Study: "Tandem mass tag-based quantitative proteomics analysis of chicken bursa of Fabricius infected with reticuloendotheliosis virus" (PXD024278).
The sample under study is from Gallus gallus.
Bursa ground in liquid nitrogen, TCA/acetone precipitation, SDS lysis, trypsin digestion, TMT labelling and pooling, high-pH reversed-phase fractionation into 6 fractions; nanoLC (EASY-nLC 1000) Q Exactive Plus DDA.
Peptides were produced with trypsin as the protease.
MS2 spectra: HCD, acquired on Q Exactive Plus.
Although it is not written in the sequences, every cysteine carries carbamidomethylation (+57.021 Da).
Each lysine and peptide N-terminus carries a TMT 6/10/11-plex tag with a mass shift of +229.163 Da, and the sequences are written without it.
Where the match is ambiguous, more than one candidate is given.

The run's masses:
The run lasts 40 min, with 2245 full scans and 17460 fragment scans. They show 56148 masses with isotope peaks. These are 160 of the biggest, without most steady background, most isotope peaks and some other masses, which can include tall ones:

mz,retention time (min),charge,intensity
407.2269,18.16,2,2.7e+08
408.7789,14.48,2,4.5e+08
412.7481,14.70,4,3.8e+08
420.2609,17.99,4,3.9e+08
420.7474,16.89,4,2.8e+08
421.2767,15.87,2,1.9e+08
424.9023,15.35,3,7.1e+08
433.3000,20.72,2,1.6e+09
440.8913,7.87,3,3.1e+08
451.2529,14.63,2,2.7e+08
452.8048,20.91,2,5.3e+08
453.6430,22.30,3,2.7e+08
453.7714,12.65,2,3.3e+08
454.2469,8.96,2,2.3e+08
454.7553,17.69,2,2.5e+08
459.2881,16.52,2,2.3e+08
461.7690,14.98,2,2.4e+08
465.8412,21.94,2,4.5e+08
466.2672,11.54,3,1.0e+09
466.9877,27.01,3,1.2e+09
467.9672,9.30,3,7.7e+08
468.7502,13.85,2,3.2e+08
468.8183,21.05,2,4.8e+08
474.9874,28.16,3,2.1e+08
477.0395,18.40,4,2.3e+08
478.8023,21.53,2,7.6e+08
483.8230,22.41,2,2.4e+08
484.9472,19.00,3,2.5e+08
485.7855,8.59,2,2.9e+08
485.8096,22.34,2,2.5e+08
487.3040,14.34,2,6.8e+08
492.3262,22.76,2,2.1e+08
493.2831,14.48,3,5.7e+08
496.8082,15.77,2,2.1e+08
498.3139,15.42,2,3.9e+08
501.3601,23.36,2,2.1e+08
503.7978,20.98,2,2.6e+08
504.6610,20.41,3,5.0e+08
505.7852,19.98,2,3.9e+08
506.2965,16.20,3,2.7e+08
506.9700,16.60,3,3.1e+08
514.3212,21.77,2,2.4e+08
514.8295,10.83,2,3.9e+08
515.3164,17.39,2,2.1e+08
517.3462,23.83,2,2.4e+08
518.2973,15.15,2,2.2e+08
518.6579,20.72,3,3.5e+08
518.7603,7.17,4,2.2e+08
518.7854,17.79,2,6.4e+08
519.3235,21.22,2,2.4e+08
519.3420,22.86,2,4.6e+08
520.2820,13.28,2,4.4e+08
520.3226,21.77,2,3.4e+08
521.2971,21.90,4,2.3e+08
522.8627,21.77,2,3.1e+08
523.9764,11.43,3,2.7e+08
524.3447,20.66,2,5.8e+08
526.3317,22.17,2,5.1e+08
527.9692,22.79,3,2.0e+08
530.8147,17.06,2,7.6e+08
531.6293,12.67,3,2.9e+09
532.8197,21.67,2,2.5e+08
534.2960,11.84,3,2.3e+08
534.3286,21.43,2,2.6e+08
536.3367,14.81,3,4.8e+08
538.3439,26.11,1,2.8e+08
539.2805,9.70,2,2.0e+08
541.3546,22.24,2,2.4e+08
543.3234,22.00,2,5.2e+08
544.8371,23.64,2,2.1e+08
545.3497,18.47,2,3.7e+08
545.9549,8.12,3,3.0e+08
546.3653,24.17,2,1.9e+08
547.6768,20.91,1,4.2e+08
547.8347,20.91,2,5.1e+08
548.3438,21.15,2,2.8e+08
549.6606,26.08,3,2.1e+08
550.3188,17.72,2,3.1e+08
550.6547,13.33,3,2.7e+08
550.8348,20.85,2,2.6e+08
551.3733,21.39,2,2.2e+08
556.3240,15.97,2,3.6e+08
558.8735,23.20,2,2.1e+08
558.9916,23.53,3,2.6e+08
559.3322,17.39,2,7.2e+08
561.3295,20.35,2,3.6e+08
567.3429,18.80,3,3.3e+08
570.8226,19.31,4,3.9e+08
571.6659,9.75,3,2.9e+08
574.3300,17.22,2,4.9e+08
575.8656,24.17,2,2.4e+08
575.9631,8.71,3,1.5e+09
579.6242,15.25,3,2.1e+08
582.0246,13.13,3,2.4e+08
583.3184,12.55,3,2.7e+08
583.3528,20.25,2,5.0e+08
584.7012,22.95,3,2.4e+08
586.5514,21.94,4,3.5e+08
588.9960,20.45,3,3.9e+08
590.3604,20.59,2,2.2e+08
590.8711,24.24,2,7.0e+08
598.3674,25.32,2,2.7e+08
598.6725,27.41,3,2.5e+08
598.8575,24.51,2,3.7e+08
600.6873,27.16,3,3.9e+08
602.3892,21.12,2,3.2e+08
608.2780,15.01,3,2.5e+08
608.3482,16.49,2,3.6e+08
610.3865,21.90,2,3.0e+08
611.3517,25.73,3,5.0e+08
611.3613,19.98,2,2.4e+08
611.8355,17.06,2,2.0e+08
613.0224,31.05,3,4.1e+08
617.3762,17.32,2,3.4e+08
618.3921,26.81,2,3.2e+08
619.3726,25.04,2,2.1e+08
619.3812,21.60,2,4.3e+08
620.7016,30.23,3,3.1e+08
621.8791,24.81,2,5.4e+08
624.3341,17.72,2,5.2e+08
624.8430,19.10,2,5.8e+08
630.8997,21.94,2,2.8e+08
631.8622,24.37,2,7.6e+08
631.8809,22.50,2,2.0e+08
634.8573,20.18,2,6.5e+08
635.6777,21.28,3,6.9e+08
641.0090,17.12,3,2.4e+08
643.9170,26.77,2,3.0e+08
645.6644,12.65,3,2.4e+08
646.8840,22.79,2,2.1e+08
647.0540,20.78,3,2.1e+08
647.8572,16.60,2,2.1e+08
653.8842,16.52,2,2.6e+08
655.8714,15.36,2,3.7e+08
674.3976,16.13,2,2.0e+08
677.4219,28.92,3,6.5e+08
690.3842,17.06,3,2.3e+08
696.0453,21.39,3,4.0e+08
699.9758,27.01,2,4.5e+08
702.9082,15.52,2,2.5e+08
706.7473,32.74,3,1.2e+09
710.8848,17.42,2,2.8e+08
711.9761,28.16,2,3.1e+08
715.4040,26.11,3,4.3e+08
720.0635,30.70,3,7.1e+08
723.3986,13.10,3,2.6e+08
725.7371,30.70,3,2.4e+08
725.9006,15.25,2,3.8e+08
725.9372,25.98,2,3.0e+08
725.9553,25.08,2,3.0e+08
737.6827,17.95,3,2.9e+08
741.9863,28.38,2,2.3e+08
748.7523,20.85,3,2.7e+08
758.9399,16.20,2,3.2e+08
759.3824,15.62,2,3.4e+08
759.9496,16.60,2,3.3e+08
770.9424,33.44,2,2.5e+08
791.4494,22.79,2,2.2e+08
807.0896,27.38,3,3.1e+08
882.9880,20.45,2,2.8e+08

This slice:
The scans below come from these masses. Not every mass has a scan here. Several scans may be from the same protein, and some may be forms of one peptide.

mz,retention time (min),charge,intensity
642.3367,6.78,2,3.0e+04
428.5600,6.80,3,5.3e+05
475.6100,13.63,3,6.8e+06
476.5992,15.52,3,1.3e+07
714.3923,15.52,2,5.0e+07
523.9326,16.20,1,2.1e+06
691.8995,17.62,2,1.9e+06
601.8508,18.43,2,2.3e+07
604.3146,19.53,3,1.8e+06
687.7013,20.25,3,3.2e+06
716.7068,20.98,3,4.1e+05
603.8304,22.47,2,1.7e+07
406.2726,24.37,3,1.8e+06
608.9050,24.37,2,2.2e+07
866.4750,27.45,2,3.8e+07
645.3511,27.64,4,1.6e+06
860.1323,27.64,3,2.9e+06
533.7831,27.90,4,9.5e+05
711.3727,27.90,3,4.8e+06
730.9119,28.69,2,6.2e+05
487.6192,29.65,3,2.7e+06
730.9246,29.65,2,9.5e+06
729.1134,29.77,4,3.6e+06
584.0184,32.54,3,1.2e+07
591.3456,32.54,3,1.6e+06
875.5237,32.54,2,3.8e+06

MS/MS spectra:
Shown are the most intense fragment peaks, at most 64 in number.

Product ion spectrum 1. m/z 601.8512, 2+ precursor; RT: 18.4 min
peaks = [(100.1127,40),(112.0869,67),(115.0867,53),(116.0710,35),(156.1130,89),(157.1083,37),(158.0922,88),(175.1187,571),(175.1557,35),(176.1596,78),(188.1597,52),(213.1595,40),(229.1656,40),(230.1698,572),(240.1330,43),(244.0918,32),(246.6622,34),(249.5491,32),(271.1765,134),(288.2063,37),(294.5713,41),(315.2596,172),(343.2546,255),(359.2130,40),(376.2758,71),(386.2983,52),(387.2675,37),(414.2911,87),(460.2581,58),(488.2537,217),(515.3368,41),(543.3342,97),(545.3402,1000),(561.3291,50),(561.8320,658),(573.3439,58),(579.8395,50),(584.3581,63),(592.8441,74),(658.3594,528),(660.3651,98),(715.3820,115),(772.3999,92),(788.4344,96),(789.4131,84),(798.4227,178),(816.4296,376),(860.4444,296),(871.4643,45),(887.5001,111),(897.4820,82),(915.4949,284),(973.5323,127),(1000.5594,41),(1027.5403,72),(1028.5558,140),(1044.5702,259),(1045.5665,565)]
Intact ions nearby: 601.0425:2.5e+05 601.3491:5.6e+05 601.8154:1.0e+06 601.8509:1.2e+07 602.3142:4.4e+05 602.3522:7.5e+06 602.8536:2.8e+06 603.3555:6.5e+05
Peaks accounted for: 175.1187 [y1]; 288.2063 [y2]; 387.2675 [y3]; 545.3402 [y5]; 660.3651 [y6]; 789.4131 [y7]; 860.4444 [y8]; 343.2546 [b1]; 414.2911 [b2]; 543.3342 [b3]; 658.3594 [b4]; 715.3820 [b5]; 816.4296 [b6]; 915.4949 [b7]; 157.1083 [y1-H2O]; 158.0922 [y1-NH3]; 271.1765 [y2-NH3]; 798.4227 [b6-H2O]; 897.4820 [b7-H2O]; 315.2596 [a1]; 386.2983 [a2]; 515.3368 [a3]; 788.4344 [a6]; 887.5001 [a7]; 592.8441 [precursor-H2O^2]; 213.1595 [int VL]; 112.0869 [immonium R-NH3]; 230.1698 [cleaved tag]
Putative peptide: LAEDGTVLR
Conf.: 0.99

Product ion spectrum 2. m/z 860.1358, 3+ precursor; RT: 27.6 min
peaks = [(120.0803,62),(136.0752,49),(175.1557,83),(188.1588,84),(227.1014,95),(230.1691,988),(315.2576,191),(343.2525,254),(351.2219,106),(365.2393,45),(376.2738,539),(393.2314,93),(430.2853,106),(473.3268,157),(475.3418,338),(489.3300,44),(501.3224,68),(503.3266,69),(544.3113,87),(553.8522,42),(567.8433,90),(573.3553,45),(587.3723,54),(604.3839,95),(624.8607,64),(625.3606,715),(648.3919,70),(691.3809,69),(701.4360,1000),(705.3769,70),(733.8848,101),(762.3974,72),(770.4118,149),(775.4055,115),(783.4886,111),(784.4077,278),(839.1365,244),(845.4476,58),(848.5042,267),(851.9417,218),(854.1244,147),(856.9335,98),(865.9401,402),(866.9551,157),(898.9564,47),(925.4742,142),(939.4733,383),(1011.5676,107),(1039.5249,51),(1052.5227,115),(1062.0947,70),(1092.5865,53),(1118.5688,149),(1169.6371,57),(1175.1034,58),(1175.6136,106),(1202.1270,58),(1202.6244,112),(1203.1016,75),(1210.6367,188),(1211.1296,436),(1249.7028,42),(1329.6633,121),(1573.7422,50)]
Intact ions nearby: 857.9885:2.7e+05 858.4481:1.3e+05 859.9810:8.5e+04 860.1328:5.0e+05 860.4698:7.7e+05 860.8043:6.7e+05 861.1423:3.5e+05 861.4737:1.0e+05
Peaks accounted for: 376.2738 [y1]; 475.3418 [y2]; 604.3839 [y3]; 701.4360 [y4]; 351.2219 [y4^2]; 848.5042 [y5]; 1011.5676 [y6]; 1169.6371 [y8]; 1329.6633 [y9]; 1573.7422 [y11]; 1039.5249 [y13^2]; 1118.5688 [y15^2]; 343.2525 [b1]; 430.2853 [b2]; 501.3224 [b3]; 648.3919 [b4]; 503.3266 [b5^2]; 567.8433 [b6^2]; 1249.7028 [b7]; 625.3606 [b7^2]; 705.3769 [b8^2]; 733.8848 [b9^2]; 784.4077 [b10^2]; 865.9401 [b11^2]; 939.4733 [b12^2]; 1052.5227 [b14^2]; 775.4055 [b10-H2O^2]; 856.9335 [b11-H2O^2]; 315.2576 [a1]; 473.3268 [a3]; 854.1244 [precursor-H2O^3]; 227.1014 [int PE]; 120.0803 [immonium F]; 136.0752 [immonium Y]; 230.1691 [cleaved tag]
Putative peptide: ISAFKEDCGTYFPEVK
Conf.: 0.99

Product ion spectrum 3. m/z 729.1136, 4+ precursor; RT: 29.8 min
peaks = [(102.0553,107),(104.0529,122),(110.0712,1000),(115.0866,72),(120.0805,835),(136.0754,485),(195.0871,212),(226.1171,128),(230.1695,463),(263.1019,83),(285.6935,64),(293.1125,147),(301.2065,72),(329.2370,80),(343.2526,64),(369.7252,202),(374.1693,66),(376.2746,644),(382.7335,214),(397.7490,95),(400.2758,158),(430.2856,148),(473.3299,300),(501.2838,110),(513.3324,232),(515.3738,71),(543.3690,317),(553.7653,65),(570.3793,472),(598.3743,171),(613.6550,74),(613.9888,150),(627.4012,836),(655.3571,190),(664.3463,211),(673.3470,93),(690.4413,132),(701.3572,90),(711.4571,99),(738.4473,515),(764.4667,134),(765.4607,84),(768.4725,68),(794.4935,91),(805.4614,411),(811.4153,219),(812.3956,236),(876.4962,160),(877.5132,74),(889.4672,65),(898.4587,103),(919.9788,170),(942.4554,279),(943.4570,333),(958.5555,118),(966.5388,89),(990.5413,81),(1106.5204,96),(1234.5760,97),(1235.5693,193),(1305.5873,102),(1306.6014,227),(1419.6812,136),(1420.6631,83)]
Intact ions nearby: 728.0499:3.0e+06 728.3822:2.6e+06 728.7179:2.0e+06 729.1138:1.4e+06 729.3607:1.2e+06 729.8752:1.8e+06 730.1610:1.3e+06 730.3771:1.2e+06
Peaks accounted for: 376.2746 [y1]; 513.3324 [y2]; 738.4473 [y4]; 369.7252 [y4^2]; 673.3470 [y9^2]; 343.2526 [b1]; 430.2856 [b2]; 543.3690 [b3]; 690.4413 [b4]; 805.4614 [b5]; 876.4962 [b6]; 990.5413 [b7]; 664.3463 [y9-H2O^2]; 515.3738 [a3]; 226.1171 [int PQ]; 263.1019 [int FD]; 293.1125 [int YE]; 102.0553 [immonium E]; 110.0712 [immonium H]; 120.0805 [immonium F]; 136.0754 [immonium Y]; 230.1695 [cleaved tag]
Putative peptide: LSIFDANEDGFESYEDLPQHK selected as M+1
Conf.: 0.99

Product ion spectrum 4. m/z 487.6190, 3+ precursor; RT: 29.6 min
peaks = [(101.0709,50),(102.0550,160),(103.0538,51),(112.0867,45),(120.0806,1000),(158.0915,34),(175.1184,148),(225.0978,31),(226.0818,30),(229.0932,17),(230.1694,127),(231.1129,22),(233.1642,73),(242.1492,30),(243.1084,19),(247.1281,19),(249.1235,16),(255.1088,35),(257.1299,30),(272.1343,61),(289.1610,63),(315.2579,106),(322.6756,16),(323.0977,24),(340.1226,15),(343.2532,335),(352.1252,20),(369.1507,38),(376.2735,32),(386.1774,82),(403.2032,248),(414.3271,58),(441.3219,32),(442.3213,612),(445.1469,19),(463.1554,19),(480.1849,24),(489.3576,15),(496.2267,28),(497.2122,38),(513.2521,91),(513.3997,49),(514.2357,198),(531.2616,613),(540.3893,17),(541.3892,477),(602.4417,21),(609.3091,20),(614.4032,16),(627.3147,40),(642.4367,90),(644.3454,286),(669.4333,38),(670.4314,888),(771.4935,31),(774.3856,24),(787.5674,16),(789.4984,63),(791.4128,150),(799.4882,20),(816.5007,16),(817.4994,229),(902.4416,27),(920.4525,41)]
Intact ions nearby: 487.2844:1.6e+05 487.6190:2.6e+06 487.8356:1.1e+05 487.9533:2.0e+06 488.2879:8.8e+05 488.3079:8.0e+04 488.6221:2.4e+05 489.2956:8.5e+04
Peaks accounted for: 175.1184 [y1]; 289.1610 [y2]; 403.2032 [y3]; 531.2616 [y4]; 644.3454 [y5]; 322.6756 [y5^2]; 791.4128 [y6]; 920.4525 [y7]; 343.2532 [b1]; 442.3213 [b2]; 541.3892 [b3]; 670.4314 [b4]; 817.4994 [b5]; 158.0915 [y1-NH3]; 272.1343 [y2-NH3]; 386.1774 [y3-NH3]; 513.2521 [y4-H2O]; 514.2357 [y4-NH3]; 627.3147 [y5-NH3]; 774.3856 [y6-NH3]; 902.4416 [y7-H2O]; 799.4882 [b5-H2O]; 315.2579 [a1]; 414.3271 [a2]; 513.3997 [a3]; 642.4367 [a4]; 229.0932 [int NN]; 242.1492 [int LQ]; 243.1084 [int QN]; 101.0709 [immonium Q]; 102.0550 [immonium E]; 112.0867 [immonium R-NH3]; 120.0806 [immonium F]; 230.1694 [cleaved tag]
Putative peptide: IVVEFLQNNR
Conf.: 0.99

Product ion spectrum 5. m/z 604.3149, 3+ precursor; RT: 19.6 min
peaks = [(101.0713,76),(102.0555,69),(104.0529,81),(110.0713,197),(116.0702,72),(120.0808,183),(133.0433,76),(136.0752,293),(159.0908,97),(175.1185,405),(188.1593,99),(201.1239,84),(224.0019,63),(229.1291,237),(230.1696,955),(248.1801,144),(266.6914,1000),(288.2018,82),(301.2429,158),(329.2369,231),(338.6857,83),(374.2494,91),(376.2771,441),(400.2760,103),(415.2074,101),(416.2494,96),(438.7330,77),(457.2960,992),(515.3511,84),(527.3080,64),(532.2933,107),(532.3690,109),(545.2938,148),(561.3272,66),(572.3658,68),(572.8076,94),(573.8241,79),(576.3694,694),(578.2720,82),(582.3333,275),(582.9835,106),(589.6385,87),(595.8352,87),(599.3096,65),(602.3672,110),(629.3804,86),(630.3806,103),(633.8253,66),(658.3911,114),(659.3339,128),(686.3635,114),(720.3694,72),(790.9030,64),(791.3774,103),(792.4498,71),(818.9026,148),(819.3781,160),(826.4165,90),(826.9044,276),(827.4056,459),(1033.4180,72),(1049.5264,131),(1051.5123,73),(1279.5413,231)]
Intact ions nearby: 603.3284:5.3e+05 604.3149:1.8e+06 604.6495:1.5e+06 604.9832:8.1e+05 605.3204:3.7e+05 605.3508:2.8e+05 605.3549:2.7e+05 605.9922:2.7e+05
Peaks accounted for: 175.1185 [y1]; 532.3690 [y2]; 266.6914 [y2^2]; 633.8253 [y8^2]; 416.2494 [b1]; 545.2938 [b2]; 659.3339 [b3]; 819.3781 [b4]; 1279.5413 [b8]; 818.9026 [b9^2]; 515.3511 [y2-NH3]; 630.3806 [y3-NH3]; 102.0555 [immonium E]; 104.0529 [immonium M]; 133.0433 [immonium C(cam)]; 159.0908 [immonium W]; 230.1696 [cleaved tag]
Putative peptide: WENCMTIDKR
Conf.: 0.45

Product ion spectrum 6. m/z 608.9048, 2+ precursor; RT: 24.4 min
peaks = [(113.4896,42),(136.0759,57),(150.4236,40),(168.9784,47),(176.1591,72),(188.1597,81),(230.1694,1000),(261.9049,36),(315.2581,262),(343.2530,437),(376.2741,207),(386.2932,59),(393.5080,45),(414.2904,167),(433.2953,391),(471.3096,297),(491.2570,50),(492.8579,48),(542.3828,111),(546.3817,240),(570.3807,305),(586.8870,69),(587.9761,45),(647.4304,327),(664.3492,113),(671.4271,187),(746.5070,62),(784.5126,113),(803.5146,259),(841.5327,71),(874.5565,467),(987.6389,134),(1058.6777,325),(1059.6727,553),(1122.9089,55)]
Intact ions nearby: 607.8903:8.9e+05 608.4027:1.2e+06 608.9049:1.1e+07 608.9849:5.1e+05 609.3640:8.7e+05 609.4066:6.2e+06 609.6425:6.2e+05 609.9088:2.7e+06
Peaks accounted for: 376.2741 [y1]; 433.2953 [y2]; 546.3817 [y3]; 647.4304 [y4]; 803.5146 [y6]; 874.5565 [y7]; 343.2530 [b1]; 414.2904 [b2]; 471.3096 [b3]; 570.3807 [b4]; 671.4271 [b5]; 784.5126 [b6]; 841.5327 [b7]; 315.2581 [a1]; 386.2932 [a2]; 542.3828 [a4]; 230.1694 [cleaved tag]
Putative peptide: LAGVTLGK
Conf.: 0.99

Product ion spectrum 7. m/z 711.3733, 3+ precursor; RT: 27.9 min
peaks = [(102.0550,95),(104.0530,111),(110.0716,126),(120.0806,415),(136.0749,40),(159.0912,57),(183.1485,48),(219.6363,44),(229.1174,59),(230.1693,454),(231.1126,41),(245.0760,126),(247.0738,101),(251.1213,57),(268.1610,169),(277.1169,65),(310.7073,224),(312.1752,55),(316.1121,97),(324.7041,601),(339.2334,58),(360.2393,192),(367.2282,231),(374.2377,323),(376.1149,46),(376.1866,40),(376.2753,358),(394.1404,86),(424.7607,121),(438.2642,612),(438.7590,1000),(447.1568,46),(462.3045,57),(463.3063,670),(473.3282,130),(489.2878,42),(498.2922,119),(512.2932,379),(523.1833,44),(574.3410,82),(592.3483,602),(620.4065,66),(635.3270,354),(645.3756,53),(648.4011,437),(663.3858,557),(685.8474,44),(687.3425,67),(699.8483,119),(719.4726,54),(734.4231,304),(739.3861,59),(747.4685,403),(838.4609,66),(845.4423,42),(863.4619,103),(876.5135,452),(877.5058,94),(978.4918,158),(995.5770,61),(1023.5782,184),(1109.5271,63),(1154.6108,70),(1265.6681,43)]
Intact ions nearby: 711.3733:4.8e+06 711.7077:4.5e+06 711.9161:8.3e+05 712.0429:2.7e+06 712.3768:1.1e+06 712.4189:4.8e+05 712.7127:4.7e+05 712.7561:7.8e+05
Peaks accounted for: 376.2753 [y1]; 463.3063 [y2]; 592.3483 [y3]; 663.3858 [y4]; 734.4231 [y5]; 863.4619 [y6]; 978.4918 [y7]; 1109.5271 [y8]; 367.2282 [b1]; 438.2642 [b2]; 219.6363 [b2^2]; 268.1610 [b3^2]; 648.4011 [b4]; 324.7041 [b4^2]; 747.4685 [b5]; 374.2377 [b5^2]; 876.5135 [b6]; 438.7590 [b6^2]; 1023.5782 [b7]; 512.2932 [b7^2]; 1154.6108 [b8]; 635.3270 [b9^2]; 699.8483 [b10^2]; 574.3410 [y3-H2O]; 645.3756 [y4-H2O]; 339.2334 [a1]; 620.4065 [a4]; 719.4726 [a5]; 229.1174 [int VE]; 245.0760 [int DE]; 247.0738 [int MD]; 277.1169 [int EF]; 316.1121 [int DEA]; 376.1149 [int MDE]; 376.1866 [int VEF]; 394.1404 [int FMD]; 523.1833 [int EFMD]; 102.0550 [immonium E]; 104.0530 [immonium M]; 110.0716 [immonium H]; 120.0806 [immonium F]; 230.1693 [cleaved tag]
Putative peptide: HAPLVEFMDEAAESK
Conf.: 0.99

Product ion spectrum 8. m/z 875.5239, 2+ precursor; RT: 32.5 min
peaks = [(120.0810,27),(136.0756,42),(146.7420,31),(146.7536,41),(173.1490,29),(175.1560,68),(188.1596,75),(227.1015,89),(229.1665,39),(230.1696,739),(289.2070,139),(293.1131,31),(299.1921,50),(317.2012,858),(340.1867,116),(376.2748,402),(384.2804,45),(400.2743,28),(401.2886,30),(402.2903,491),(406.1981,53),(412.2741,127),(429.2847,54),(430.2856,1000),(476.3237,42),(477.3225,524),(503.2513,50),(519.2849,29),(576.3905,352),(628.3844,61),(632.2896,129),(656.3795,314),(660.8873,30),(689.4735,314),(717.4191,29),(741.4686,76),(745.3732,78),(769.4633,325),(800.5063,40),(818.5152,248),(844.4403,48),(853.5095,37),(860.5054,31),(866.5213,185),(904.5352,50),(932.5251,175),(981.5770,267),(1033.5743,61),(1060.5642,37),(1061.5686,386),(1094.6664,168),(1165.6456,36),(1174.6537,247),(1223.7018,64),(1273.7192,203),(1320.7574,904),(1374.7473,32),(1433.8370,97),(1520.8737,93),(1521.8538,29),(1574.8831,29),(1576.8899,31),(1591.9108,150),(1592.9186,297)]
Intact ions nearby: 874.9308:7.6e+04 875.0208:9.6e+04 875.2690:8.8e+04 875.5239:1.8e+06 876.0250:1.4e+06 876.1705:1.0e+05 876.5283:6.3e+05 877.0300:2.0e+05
Peaks accounted for: 376.2748 [y1]; 477.3225 [y2]; 576.3905 [y3]; 689.4735 [y4]; 818.5152 [y5]; 981.5770 [y6]; 1094.6664 [y7]; 1223.7018 [y8]; 1320.7574 [y9]; 660.8873 [y9^2]; 1433.8370 [y10]; 717.4191 [y10^2]; 317.2012 [b1]; 430.2856 [b2]; 656.3795 [b4]; 769.4633 [b5]; 932.5251 [b6]; 1061.5686 [b7]; 1174.6537 [b8]; 1273.7192 [b9]; 800.5063 [y5-H2O]; 412.2741 [b2-H2O]; 289.2070 [a1]; 402.2903 [a2]; 628.3844 [a4]; 741.4686 [a5]; 904.5352 [a6]; 1033.5743 [a7]; 866.5213 [precursor-H2O^2]; 227.1015 [int PE]; 293.1131 [int YE]; 340.1867 [int LPE]; 406.1981 [int ELY]; 503.2513 [int PELY]; 632.2896 [int PELYE]; 745.3732 [int PELYEI]; 136.0756 [immonium Y]; 230.1696 [cleaved tag]
Putative peptide: SLPELYEIVTK
Conf.: 0.99

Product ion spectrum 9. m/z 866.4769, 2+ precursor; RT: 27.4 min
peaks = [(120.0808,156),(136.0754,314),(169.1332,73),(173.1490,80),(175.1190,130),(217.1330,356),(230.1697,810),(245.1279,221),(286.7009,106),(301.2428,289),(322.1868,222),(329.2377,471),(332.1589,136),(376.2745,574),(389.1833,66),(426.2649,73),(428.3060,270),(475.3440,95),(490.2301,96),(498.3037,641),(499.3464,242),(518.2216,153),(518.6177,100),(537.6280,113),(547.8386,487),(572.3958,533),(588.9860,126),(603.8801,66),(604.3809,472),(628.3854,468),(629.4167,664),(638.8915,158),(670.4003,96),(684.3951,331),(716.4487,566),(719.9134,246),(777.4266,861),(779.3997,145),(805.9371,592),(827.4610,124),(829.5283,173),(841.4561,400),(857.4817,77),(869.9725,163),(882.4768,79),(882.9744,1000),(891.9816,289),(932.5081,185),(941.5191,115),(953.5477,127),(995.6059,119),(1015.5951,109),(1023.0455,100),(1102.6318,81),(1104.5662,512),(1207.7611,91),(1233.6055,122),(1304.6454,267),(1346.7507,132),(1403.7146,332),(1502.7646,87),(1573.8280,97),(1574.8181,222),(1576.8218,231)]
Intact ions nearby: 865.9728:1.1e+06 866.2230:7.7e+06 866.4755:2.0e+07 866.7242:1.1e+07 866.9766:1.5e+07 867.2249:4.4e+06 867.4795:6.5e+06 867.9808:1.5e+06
Peaks accounted for: 175.1190 [y1]; 322.1868 [y2]; 779.3997 [y6]; 1104.5662 [y9]; 1233.6055 [y10]; 1304.6454 [y11]; 1403.7146 [y12]; 329.2377 [b1]; 428.3060 [b2]; 499.3464 [b3]; 628.3854 [b4]; 953.5477 [b7]; 301.2428 [a1]; 120.0808 [immonium F]; 230.1697 [cleaved tag]
Putative peptide: VVAEPVELSQEFR
Conf.: 0.99

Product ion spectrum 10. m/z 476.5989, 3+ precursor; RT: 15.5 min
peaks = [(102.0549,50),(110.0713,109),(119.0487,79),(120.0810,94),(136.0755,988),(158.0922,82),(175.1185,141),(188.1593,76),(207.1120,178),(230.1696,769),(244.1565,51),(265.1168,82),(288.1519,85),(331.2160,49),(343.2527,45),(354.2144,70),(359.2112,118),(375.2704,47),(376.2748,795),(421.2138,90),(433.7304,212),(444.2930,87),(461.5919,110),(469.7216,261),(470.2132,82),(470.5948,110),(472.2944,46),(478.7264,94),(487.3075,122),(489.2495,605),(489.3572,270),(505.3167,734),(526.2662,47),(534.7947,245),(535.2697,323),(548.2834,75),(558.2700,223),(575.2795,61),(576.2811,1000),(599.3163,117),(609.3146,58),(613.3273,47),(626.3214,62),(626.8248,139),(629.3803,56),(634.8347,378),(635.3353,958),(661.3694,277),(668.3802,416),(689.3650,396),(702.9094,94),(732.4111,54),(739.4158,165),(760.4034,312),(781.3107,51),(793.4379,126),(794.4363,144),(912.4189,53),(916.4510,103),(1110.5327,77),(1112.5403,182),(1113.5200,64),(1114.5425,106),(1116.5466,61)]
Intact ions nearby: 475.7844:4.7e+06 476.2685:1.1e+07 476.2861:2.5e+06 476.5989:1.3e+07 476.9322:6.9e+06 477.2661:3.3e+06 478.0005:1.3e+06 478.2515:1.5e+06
Peaks accounted for: 376.2748 [y1]; 505.3167 [y2]; 668.3802 [y3]; 739.4158 [y4]; 489.2495 [b3]; 576.2811 [b4]; 689.3650 [b5]; 760.4034 [b6]; 487.3075 [y2-H2O]; 244.1565 [y2-H2O^2]; 558.2700 [b4-H2O]; 548.2834 [a4]; 661.3694 [a5]; 732.4111 [a6]; 470.5948 [precursor-H2O^3]; 102.0549 [immonium E]; 136.0755 [immonium Y]; 230.1696 [cleaved tag]
Putative peptide: GSDSIAYEK
Conf.: 0.99

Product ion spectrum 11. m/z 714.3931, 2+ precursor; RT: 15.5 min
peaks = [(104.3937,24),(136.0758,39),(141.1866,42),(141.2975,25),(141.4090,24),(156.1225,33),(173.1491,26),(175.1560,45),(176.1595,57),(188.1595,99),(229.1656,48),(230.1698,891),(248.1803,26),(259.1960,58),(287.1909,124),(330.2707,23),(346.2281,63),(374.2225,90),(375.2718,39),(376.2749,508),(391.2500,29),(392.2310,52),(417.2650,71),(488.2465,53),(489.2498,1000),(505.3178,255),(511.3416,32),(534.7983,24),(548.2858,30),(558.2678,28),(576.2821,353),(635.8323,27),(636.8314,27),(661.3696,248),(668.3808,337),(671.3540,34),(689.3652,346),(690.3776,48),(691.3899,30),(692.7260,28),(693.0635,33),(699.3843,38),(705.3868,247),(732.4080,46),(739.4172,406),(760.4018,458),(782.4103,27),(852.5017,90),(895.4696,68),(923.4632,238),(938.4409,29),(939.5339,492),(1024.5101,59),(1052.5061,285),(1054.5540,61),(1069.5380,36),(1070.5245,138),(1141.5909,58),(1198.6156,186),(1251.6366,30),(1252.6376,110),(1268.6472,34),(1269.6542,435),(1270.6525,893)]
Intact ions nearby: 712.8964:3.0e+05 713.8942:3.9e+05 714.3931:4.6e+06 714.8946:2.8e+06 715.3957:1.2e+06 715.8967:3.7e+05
Same neutral mass as scan 10, at another charge and at about the same time. The peaks in common include scan 10's b3, b4, b5, b6, y1, y2, y3 and y4.
Peaks accounted for: 376.2749 [y1]; 505.3178 [y2]; 668.3808 [y3]; 739.4172 [y4]; 852.5017 [y5]; 939.5339 [y6]; 1054.5540 [y7]; 1141.5909 [y8]; 287.1909 [b1]; 374.2225 [b2]; 489.2498 [b3]; 576.2821 [b4]; 689.3652 [b5]; 760.4018 [b6]; 923.4632 [b7]; 1052.5061 [b8]; 558.2678 [b4-H2O]; 671.3540 [b5-H2O]; 259.1960 [a1]; 346.2281 [a2]; 548.2858 [a4]; 661.3696 [a5]; 732.4080 [a6]; 895.4696 [a7]; 1024.5101 [a8]; 705.3868 [precursor-H2O^2]; 136.0758 [immonium Y]; 230.1698 [cleaved tag]
Putative peptide: GSDSIAYEK
Conf.: 0.99

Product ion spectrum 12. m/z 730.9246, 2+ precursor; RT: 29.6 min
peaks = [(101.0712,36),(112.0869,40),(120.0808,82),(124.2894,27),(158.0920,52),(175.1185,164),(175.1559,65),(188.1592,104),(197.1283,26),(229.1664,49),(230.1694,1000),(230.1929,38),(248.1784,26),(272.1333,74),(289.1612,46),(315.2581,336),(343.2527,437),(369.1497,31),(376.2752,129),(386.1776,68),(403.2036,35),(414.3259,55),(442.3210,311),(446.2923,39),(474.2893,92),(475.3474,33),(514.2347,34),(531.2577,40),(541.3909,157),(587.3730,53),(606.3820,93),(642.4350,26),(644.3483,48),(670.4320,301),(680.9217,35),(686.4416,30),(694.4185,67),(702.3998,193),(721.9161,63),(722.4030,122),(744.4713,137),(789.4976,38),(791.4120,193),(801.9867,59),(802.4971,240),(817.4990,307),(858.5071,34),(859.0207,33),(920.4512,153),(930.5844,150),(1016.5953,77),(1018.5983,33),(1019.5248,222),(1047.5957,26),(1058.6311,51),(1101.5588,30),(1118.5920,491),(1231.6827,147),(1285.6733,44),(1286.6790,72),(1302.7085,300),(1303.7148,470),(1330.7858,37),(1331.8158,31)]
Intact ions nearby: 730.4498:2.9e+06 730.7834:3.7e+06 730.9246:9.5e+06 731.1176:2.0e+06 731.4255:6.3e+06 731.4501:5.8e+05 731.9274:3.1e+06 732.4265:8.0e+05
The same neutral mass as scan 4, in a different charge state and at about the same time. The peaks in common include that scan's b5, y1, y2, y3, y4, y5, y6 and y7.
Peaks accounted for: 175.1185 [y1]; 289.1612 [y2]; 403.2036 [y3]; 531.2577 [y4]; 644.3483 [y5]; 791.4120 [y6]; 920.4512 [y7]; 1019.5248 [y8]; 1118.5920 [y9]; 343.2527 [b1]; 442.3210 [b2]; 541.3909 [b3]; 670.4320 [b4]; 817.4990 [b5]; 930.5844 [b6]; 158.0920 [y1-NH3]; 272.1333 [y2-NH3]; 386.1776 [y3-NH3]; 514.2347 [y4-NH3]; 1101.5588 [y9-NH3]; 315.2581 [a1]; 414.3259 [a2]; 642.4350 [a4]; 721.9161 [precursor-H2O^2]; 722.4030 [precursor-NH3^2]; 101.0712 [immonium Q]; 112.0869 [immonium R-NH3]; 120.0808 [immonium F]; 230.1694 [cleaved tag]
Putative peptide: IVVEFLQNNR
Conf.: 0.99

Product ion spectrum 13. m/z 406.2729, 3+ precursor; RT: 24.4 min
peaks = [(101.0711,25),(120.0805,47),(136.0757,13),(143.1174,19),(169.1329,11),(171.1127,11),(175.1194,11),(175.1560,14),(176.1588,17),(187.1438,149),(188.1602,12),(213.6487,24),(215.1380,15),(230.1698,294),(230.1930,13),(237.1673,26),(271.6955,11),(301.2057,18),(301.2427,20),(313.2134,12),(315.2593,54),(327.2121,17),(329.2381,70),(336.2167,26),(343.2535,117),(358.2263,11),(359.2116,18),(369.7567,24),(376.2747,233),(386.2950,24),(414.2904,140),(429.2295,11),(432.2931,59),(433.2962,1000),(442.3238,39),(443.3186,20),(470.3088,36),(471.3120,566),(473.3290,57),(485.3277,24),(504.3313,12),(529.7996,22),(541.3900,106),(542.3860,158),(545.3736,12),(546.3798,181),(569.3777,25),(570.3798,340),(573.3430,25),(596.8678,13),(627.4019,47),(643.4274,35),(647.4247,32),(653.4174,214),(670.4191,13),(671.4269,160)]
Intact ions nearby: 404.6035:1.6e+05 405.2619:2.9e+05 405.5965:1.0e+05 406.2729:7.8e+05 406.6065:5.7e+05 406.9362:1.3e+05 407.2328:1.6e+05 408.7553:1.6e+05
The same neutral mass as scan 6, in a different charge state and at about the same time. The peaks in common include scan 6's b2, b3, b4, b5, y1, y2, y3 and y4.
Peaks accounted for: 376.2747 [y1]; 433.2962 [y2]; 546.3798 [y3]; 647.4247 [y4]; 343.2535 [b1]; 414.2904 [b2]; 471.3120 [b3]; 570.3798 [b4]; 671.4269 [b5]; 653.4174 [b5-H2O]; 315.2593 [a1]; 386.2950 [a2]; 443.3186 [a3]; 542.3860 [a4]; 143.1174 [int LG-CO]; 171.1127 [int LG]; 187.1438 [int TL-CO]; 215.1380 [int TL]; 230.1698 [cleaved tag]
Putative peptide: LAGVTLGK
Conf.: 0.99

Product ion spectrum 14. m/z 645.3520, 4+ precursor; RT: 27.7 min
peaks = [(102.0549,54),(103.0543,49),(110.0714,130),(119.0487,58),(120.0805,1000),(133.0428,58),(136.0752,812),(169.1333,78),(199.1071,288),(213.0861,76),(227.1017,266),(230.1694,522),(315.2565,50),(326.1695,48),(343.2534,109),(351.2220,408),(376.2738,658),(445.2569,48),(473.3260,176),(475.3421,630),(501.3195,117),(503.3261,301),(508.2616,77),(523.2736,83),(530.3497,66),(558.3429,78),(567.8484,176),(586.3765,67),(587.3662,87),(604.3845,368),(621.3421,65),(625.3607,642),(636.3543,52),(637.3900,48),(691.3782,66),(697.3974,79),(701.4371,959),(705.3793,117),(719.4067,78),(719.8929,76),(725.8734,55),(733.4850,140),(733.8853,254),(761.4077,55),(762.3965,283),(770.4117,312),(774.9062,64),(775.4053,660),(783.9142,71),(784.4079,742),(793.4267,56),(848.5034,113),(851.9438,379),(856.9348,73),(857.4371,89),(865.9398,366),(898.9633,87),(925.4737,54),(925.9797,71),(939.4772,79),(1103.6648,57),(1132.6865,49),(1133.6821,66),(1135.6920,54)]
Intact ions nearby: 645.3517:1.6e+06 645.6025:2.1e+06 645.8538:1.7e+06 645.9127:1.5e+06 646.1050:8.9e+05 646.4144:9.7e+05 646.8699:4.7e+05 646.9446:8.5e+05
Same neutral mass as scan 2, at another charge and at about the same time. Shared peaks include that scan's b11^2, b12^2, y1, y2, y3, y4, y4^2 and y5.
Peaks accounted for: 376.2738 [y1]; 475.3421 [y2]; 604.3845 [y3]; 701.4371 [y4]; 351.2220 [y4^2]; 848.5034 [y5]; 343.2534 [b1]; 501.3195 [b3]; 503.3261 [b5^2]; 567.8484 [b6^2]; 625.3607 [b7^2]; 705.3793 [b8^2]; 733.8853 [b9^2]; 784.4079 [b10^2]; 865.9398 [b11^2]; 939.4772 [b12^2]; 586.3765 [y3-H2O]; 775.4053 [b10-H2O^2]; 856.9348 [b11-H2O^2]; 315.2565 [a1]; 473.3260 [a3]; 199.1071 [int PE-CO]; 227.1017 [int PE]; 326.1695 [int PEV]; 102.0549 [immonium E]; 120.0805 [immonium F]; 133.0428 [immonium C(cam)]; 136.0752 [immonium Y]; 230.1694 [cleaved tag]; 857.4371 [b11-H2O^2 isotope]
Putative peptide: ISAFKEDCGTYFPEVK
Conf.: 0.99

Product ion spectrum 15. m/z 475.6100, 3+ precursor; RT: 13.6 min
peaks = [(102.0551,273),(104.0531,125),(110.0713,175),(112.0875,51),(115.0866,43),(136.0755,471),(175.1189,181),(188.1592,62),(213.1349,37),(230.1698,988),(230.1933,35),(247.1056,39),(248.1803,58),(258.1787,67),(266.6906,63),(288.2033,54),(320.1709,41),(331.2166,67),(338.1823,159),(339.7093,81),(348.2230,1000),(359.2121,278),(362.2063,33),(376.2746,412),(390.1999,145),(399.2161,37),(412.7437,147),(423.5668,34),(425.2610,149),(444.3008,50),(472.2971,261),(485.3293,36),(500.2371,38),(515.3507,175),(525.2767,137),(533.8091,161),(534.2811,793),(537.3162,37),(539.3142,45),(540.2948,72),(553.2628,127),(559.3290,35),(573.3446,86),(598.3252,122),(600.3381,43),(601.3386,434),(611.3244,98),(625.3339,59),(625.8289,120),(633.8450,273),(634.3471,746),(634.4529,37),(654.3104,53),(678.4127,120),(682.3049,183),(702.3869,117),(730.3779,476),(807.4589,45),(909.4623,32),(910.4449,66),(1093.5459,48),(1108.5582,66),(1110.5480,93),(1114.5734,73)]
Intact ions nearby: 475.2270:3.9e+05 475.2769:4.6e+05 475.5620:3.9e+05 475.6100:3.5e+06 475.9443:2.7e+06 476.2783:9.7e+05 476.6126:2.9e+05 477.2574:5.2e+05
Peaks accounted for: 376.2746 [y1]; 266.6906 [y2^2]; 348.2230 [y3^2]; 412.7437 [y4^2]; 533.8091 [y6^2]; 359.2121 [b1]; 472.2971 [b2]; 601.3386 [b3]; 730.3779 [b4]; 525.2767 [b6^2]; 515.3507 [y2-NH3]; 258.1787 [y2-NH3^2]; 678.4127 [y3-NH3]; 339.7093 [y3-NH3^2]; 807.4589 [y4-NH3]; 331.2166 [a1]; 444.3008 [a2]; 573.3446 [a3]; 702.3869 [a4]; 320.1709 [int YR]; 102.0551 [immonium E]; 112.0875 [immonium R-NH3]; 136.0755 [immonium Y]; 230.1698 [cleaved tag]
Putative peptide: ELEEYRK
Conf.: 0.90
Next best: EIEEYRK, probability 0.10
The I/L forms fit the peaks equally well.

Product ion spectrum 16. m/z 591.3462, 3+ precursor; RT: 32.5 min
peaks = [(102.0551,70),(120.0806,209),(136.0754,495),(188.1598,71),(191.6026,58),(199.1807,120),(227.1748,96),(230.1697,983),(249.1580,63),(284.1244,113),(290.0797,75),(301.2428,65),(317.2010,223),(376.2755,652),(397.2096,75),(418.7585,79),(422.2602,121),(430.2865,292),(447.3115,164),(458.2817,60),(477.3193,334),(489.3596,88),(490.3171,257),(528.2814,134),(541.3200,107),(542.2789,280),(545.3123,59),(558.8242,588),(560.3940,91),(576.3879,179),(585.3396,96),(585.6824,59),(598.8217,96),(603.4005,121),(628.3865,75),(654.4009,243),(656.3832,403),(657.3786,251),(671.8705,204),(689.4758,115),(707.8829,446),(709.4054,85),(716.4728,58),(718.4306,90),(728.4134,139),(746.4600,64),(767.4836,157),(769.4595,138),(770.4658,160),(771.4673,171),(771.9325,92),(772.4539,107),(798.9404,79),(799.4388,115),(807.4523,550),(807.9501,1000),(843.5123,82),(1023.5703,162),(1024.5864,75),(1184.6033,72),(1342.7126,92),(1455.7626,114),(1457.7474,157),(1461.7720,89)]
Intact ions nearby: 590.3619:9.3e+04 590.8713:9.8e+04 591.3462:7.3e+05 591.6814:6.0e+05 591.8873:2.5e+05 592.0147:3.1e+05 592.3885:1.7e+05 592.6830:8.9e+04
Relative to scan 8, this peptide measures about 21.98 Da heavier. Shared peaks include scan 8's b1, b2, b4, b5, y1, y2, y3 and y4. Moved by the same mass, divided by the ion's charge: scan 8's y9 to 1342.7126, y9^2 to 671.8705, y10^2 to 728.4134.
Peaks accounted for: 376.2755 [y1]; 477.3193 [y2]; 576.3879 [y3]; 689.4758 [y4]; 558.8242 [y7^2]; 1342.7126 [y9]; 671.8705 [y9^2]; 728.4134 [y10^2]; 317.2010 [b1]; 430.2865 [b2]; 656.3832 [b4]; 769.4595 [b5]; 628.3865 [a4]; 585.3396 [precursor-H2O^3]; 102.0551 [immonium E]; 136.0754 [immonium Y]; 230.1697 [cleaved tag]
Putative peptide: SLPELYEIVTK with a sodium ion in place of a proton (+21.982 Da) (unlocalised)
Conf.: 0.90

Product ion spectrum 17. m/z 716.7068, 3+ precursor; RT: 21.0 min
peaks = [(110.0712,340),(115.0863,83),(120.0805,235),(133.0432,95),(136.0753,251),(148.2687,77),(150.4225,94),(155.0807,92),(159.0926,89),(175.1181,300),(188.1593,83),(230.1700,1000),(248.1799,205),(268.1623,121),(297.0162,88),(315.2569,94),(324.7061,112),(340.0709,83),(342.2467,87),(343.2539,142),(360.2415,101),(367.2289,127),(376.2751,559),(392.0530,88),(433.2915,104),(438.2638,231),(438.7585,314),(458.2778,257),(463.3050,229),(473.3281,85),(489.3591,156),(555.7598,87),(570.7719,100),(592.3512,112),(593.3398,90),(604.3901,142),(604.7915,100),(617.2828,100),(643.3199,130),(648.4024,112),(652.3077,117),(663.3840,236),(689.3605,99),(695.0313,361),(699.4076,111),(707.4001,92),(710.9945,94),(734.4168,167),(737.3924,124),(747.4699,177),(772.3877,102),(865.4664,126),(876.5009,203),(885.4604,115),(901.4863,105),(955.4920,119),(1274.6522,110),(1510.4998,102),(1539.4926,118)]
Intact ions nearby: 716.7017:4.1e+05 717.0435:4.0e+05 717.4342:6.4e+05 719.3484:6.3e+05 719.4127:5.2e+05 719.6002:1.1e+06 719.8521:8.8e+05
Relative to scan 7, the neutral mass is about 16.00 Da heavier. Recurring here: that scan's b5, b6, b6^2, y1, y2, y3, y4 and y5. Shifted by that mass, divided by the ion's charge: scan 7's b9^2 to 643.3199.
Peaks accounted for: 376.2751 [y1]; 463.3050 [y2]; 592.3512 [y3]; 663.3840 [y4]; 734.4168 [y5]; 367.2289 [b1]; 438.2638 [b2]; 268.1623 [b3^2]; 648.4024 [b4]; 324.7061 [b4^2]; 747.4699 [b5]; 876.5009 [b6]; 438.7585 [b6^2]; 643.3199 [b9^2]; 110.0712 [immonium H]; 120.0805 [immonium F]; 230.1700 [cleaved tag]
Putative peptide: HAPLVEFM(+15.99)DEAAESK
Conf.: 0.99

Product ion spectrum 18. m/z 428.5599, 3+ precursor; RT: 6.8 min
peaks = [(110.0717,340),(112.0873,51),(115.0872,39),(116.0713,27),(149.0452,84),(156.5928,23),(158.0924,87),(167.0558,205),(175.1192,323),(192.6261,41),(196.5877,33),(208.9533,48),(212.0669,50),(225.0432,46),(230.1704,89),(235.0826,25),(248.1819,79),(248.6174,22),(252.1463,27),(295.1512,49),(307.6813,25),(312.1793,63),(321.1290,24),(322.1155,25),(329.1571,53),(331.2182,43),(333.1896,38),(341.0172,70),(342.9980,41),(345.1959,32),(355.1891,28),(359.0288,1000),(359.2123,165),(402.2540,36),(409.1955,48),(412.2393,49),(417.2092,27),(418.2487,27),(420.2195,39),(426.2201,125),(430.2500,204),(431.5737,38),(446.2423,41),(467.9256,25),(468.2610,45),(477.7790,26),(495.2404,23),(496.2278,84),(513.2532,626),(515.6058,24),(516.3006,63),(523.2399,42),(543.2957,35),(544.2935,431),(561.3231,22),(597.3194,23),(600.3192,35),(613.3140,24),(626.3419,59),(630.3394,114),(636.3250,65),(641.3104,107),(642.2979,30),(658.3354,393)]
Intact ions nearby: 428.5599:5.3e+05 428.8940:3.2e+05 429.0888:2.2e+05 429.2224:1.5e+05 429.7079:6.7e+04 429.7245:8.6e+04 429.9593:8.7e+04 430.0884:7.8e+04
Peaks accounted for: 175.1192 [y1]; 312.1793 [y2]; 156.5928 [y2^2]; 426.2201 [y3]; 513.2532 [y4]; 626.3419 [y5]; 359.2123 [b1]; 430.2500 [b2]; 544.2935 [b3]; 658.3354 [b4]; 158.0924 [y1-NH3]; 295.1512 [y2-NH3]; 409.1955 [y3-NH3]; 495.2404 [y4-H2O]; 496.2278 [y4-NH3]; 248.6174 [y4-NH3^2]; 412.2393 [b2-H2O]; 641.3104 [b4-NH3]; 331.2182 [a1]; 402.2540 [a2]; 516.3006 [a3]; 630.3394 [a4]; 110.0717 [immonium H]; 112.0873 [immonium R-NH3]; 230.1704 [cleaved tag]
Putative peptide: EANNISNHR
Conf.: 0.99

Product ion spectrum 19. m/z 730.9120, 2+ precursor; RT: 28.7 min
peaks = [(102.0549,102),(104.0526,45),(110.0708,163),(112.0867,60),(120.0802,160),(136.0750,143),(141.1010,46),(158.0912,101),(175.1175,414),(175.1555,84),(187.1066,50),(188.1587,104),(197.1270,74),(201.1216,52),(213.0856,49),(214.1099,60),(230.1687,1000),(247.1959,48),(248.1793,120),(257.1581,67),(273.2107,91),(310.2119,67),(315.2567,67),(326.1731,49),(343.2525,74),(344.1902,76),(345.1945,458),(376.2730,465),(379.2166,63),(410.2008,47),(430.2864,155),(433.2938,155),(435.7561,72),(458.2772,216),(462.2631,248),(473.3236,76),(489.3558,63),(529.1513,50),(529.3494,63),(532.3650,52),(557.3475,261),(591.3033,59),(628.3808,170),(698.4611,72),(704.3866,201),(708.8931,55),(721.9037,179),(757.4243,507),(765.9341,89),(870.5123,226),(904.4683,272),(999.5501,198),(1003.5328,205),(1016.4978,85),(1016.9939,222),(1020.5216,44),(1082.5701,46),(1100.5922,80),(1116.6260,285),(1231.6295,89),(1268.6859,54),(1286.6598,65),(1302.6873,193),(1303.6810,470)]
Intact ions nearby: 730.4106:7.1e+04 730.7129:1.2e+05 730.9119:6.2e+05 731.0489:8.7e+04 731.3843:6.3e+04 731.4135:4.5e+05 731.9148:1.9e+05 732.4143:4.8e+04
Peaks accounted for: 175.1175 [y1]; 462.2631 [y4]; 591.3033 [y5]; 704.3866 [y6]; 904.4683 [y8]; 1003.5328 [y9]; 1116.6260 [y10]; 345.1945 [b1]; 458.2772 [b2]; 557.3475 [b3]; 628.3808 [b4]; 757.4243 [b5]; 870.5123 [b6]; 999.5501 [b7]; 1100.5922 [b8]; 158.0912 [y1-NH3]; 257.1581 [y2-NH3]; 344.1902 [y3-NH3]; 1268.6859 [b10-H2O]; 430.2864 [a2]; 529.3494 [a3]; 721.9037 [precursor-H2O^2]; 187.1066 [int SV]; 102.0549 [immonium E]; 112.0867 [immonium R-NH3]; 230.1687 [cleaved tag]
Putative peptide: DLVAELETSVR
Conf.: 0.99

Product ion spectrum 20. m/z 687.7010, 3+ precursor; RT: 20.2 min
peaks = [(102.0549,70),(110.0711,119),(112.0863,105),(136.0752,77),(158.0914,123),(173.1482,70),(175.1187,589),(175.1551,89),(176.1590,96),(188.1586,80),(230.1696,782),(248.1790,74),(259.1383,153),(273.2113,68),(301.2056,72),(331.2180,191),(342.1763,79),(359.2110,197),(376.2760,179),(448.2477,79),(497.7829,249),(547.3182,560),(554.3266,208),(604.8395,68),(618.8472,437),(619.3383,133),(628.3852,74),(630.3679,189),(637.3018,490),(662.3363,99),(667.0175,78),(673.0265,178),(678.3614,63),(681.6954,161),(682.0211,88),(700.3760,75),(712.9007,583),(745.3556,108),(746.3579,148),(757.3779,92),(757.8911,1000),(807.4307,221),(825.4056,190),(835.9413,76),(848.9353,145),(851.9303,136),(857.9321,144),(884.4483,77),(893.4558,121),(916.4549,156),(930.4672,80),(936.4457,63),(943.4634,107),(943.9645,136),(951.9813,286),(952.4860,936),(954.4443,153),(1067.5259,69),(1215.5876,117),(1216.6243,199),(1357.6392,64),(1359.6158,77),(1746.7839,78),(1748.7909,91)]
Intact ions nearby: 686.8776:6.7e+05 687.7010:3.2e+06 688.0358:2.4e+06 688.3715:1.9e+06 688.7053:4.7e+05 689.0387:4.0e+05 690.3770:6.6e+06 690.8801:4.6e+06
Peaks accounted for: 175.1187 [y1]; 448.2477 [y4]; 547.3182 [y5]; 662.3363 [y6]; 825.4056 [y7]; 954.4443 [y8]; 1067.5259 [y9]; 712.9007 [y10^2]; 851.9303 [y12^2]; 359.2110 [b1]; 637.3018 [b3]; 497.7829 [b4^2]; 554.3266 [b5^2]; 618.8472 [b6^2]; 700.3760 [b7^2]; 757.8911 [b8^2]; 807.4307 [b9^2]; 893.4558 [b11^2]; 158.0914 [y1-NH3]; 259.1383 [y2-NH3]; 936.4457 [y8-H2O]; 848.9353 [b10-H2O^2]; 884.4483 [b11-H2O^2]; 331.2180 [a1]; 681.6954 [precursor-H2O^3]; 682.0211 [precursor-NH3^3]; 102.0549 [immonium E]; 112.0863 [immonium R-NH3]; 136.0752 [immonium Y]; 230.1696 [cleaved tag]
Putative peptide: EYDKLEYDVTATR
Conf.: 0.99

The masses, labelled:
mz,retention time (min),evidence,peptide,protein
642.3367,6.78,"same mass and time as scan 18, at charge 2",EANNISNHR,PLEKHA5
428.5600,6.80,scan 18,EANNISNHR,PLEKHA5
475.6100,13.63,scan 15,ELEEYRK,ADD1
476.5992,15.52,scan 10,GSDSIAYEK,ADD1
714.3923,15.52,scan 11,GSDSIAYEK,ADD1
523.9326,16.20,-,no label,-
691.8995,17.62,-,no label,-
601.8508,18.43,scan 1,LAEDGTVLR,NT5DC1
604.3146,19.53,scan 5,WENCMTIDKR (only a guess),"FUCA2, if the peptide is right"
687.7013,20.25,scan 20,EYDKLEYDVTATR,PLEKHA5
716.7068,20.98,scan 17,HAPLVEFM(+15.99)DEAAESK,"Methylcrotonoyl-CoA carboxylase subunit alpha, mitochondrial (Q5ZK45)"
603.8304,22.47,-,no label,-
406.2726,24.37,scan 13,LAGVTLGK,DNMT1
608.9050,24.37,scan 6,LAGVTLGK,DNMT1
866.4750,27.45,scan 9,VVAEPVELSQEFR,NDUFS3
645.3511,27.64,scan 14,ISAFKEDCGTYFPEVK,NT5DC1
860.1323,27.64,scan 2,ISAFKEDCGTYFPEVK,NT5DC1
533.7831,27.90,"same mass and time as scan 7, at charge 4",HAPLVEFMDEAAESK,"Methylcrotonoyl-CoA carboxylase subunit alpha, mitochondrial (Q5ZK45)"
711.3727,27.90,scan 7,HAPLVEFMDEAAESK,"Methylcrotonoyl-CoA carboxylase subunit alpha, mitochondrial (Q5ZK45)"
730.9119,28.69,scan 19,DLVAELETSVR,FUCA2
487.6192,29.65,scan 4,IVVEFLQNNR,DNMT1
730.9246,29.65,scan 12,IVVEFLQNNR,DNMT1
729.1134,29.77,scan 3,LSIFDANEDGFESYEDLPQHK selected as M+1,DNMT1
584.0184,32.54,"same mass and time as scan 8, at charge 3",SLPELYEIVTK,FUCA2
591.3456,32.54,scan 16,SLPELYEIVTK with a sodium ion in place of a proton (+21.982 Da) (unlocalised),FUCA2
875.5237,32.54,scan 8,SLPELYEIVTK,FUCA2

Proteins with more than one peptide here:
- Scans 1, 2 and 14: 2 peptides of 5'-nucleotidase domain-containing protein 1 (NT5DC1, E1C3Z6). These scans cover residues 78-86 and 171-186 of its 454 residues.
- Scans 3, 4, 6, 12 and 13: 3 peptides of DNA (cytosine-5)-methyltransferase 1 (DNMT1, Q92072). These scans cover residues 297-317, 422-431 and 498-505 of its 1537 residues.
- Scans 8, 16 and 19: 2 peptides of Alpha-L-fucosidase (FUCA2, E1BS94). These scans cover residues 149-159 and 198-208 of its 456 residues. Scan 5 may belong here too.
- Scans 10, 11 and 15: 2 peptides of Alpha-adducin (ADD1, A0A8V0YW97). These scans cover residues 132-140 and 571-577 of its 797 residues.
- Scans 18 and 20: 2 peptides of Pleckstrin homology domain containing A5 (PLEKHA5, A0A8V0YTH6). These scans cover residues 291-299 and 809-821 of its 1274 residues.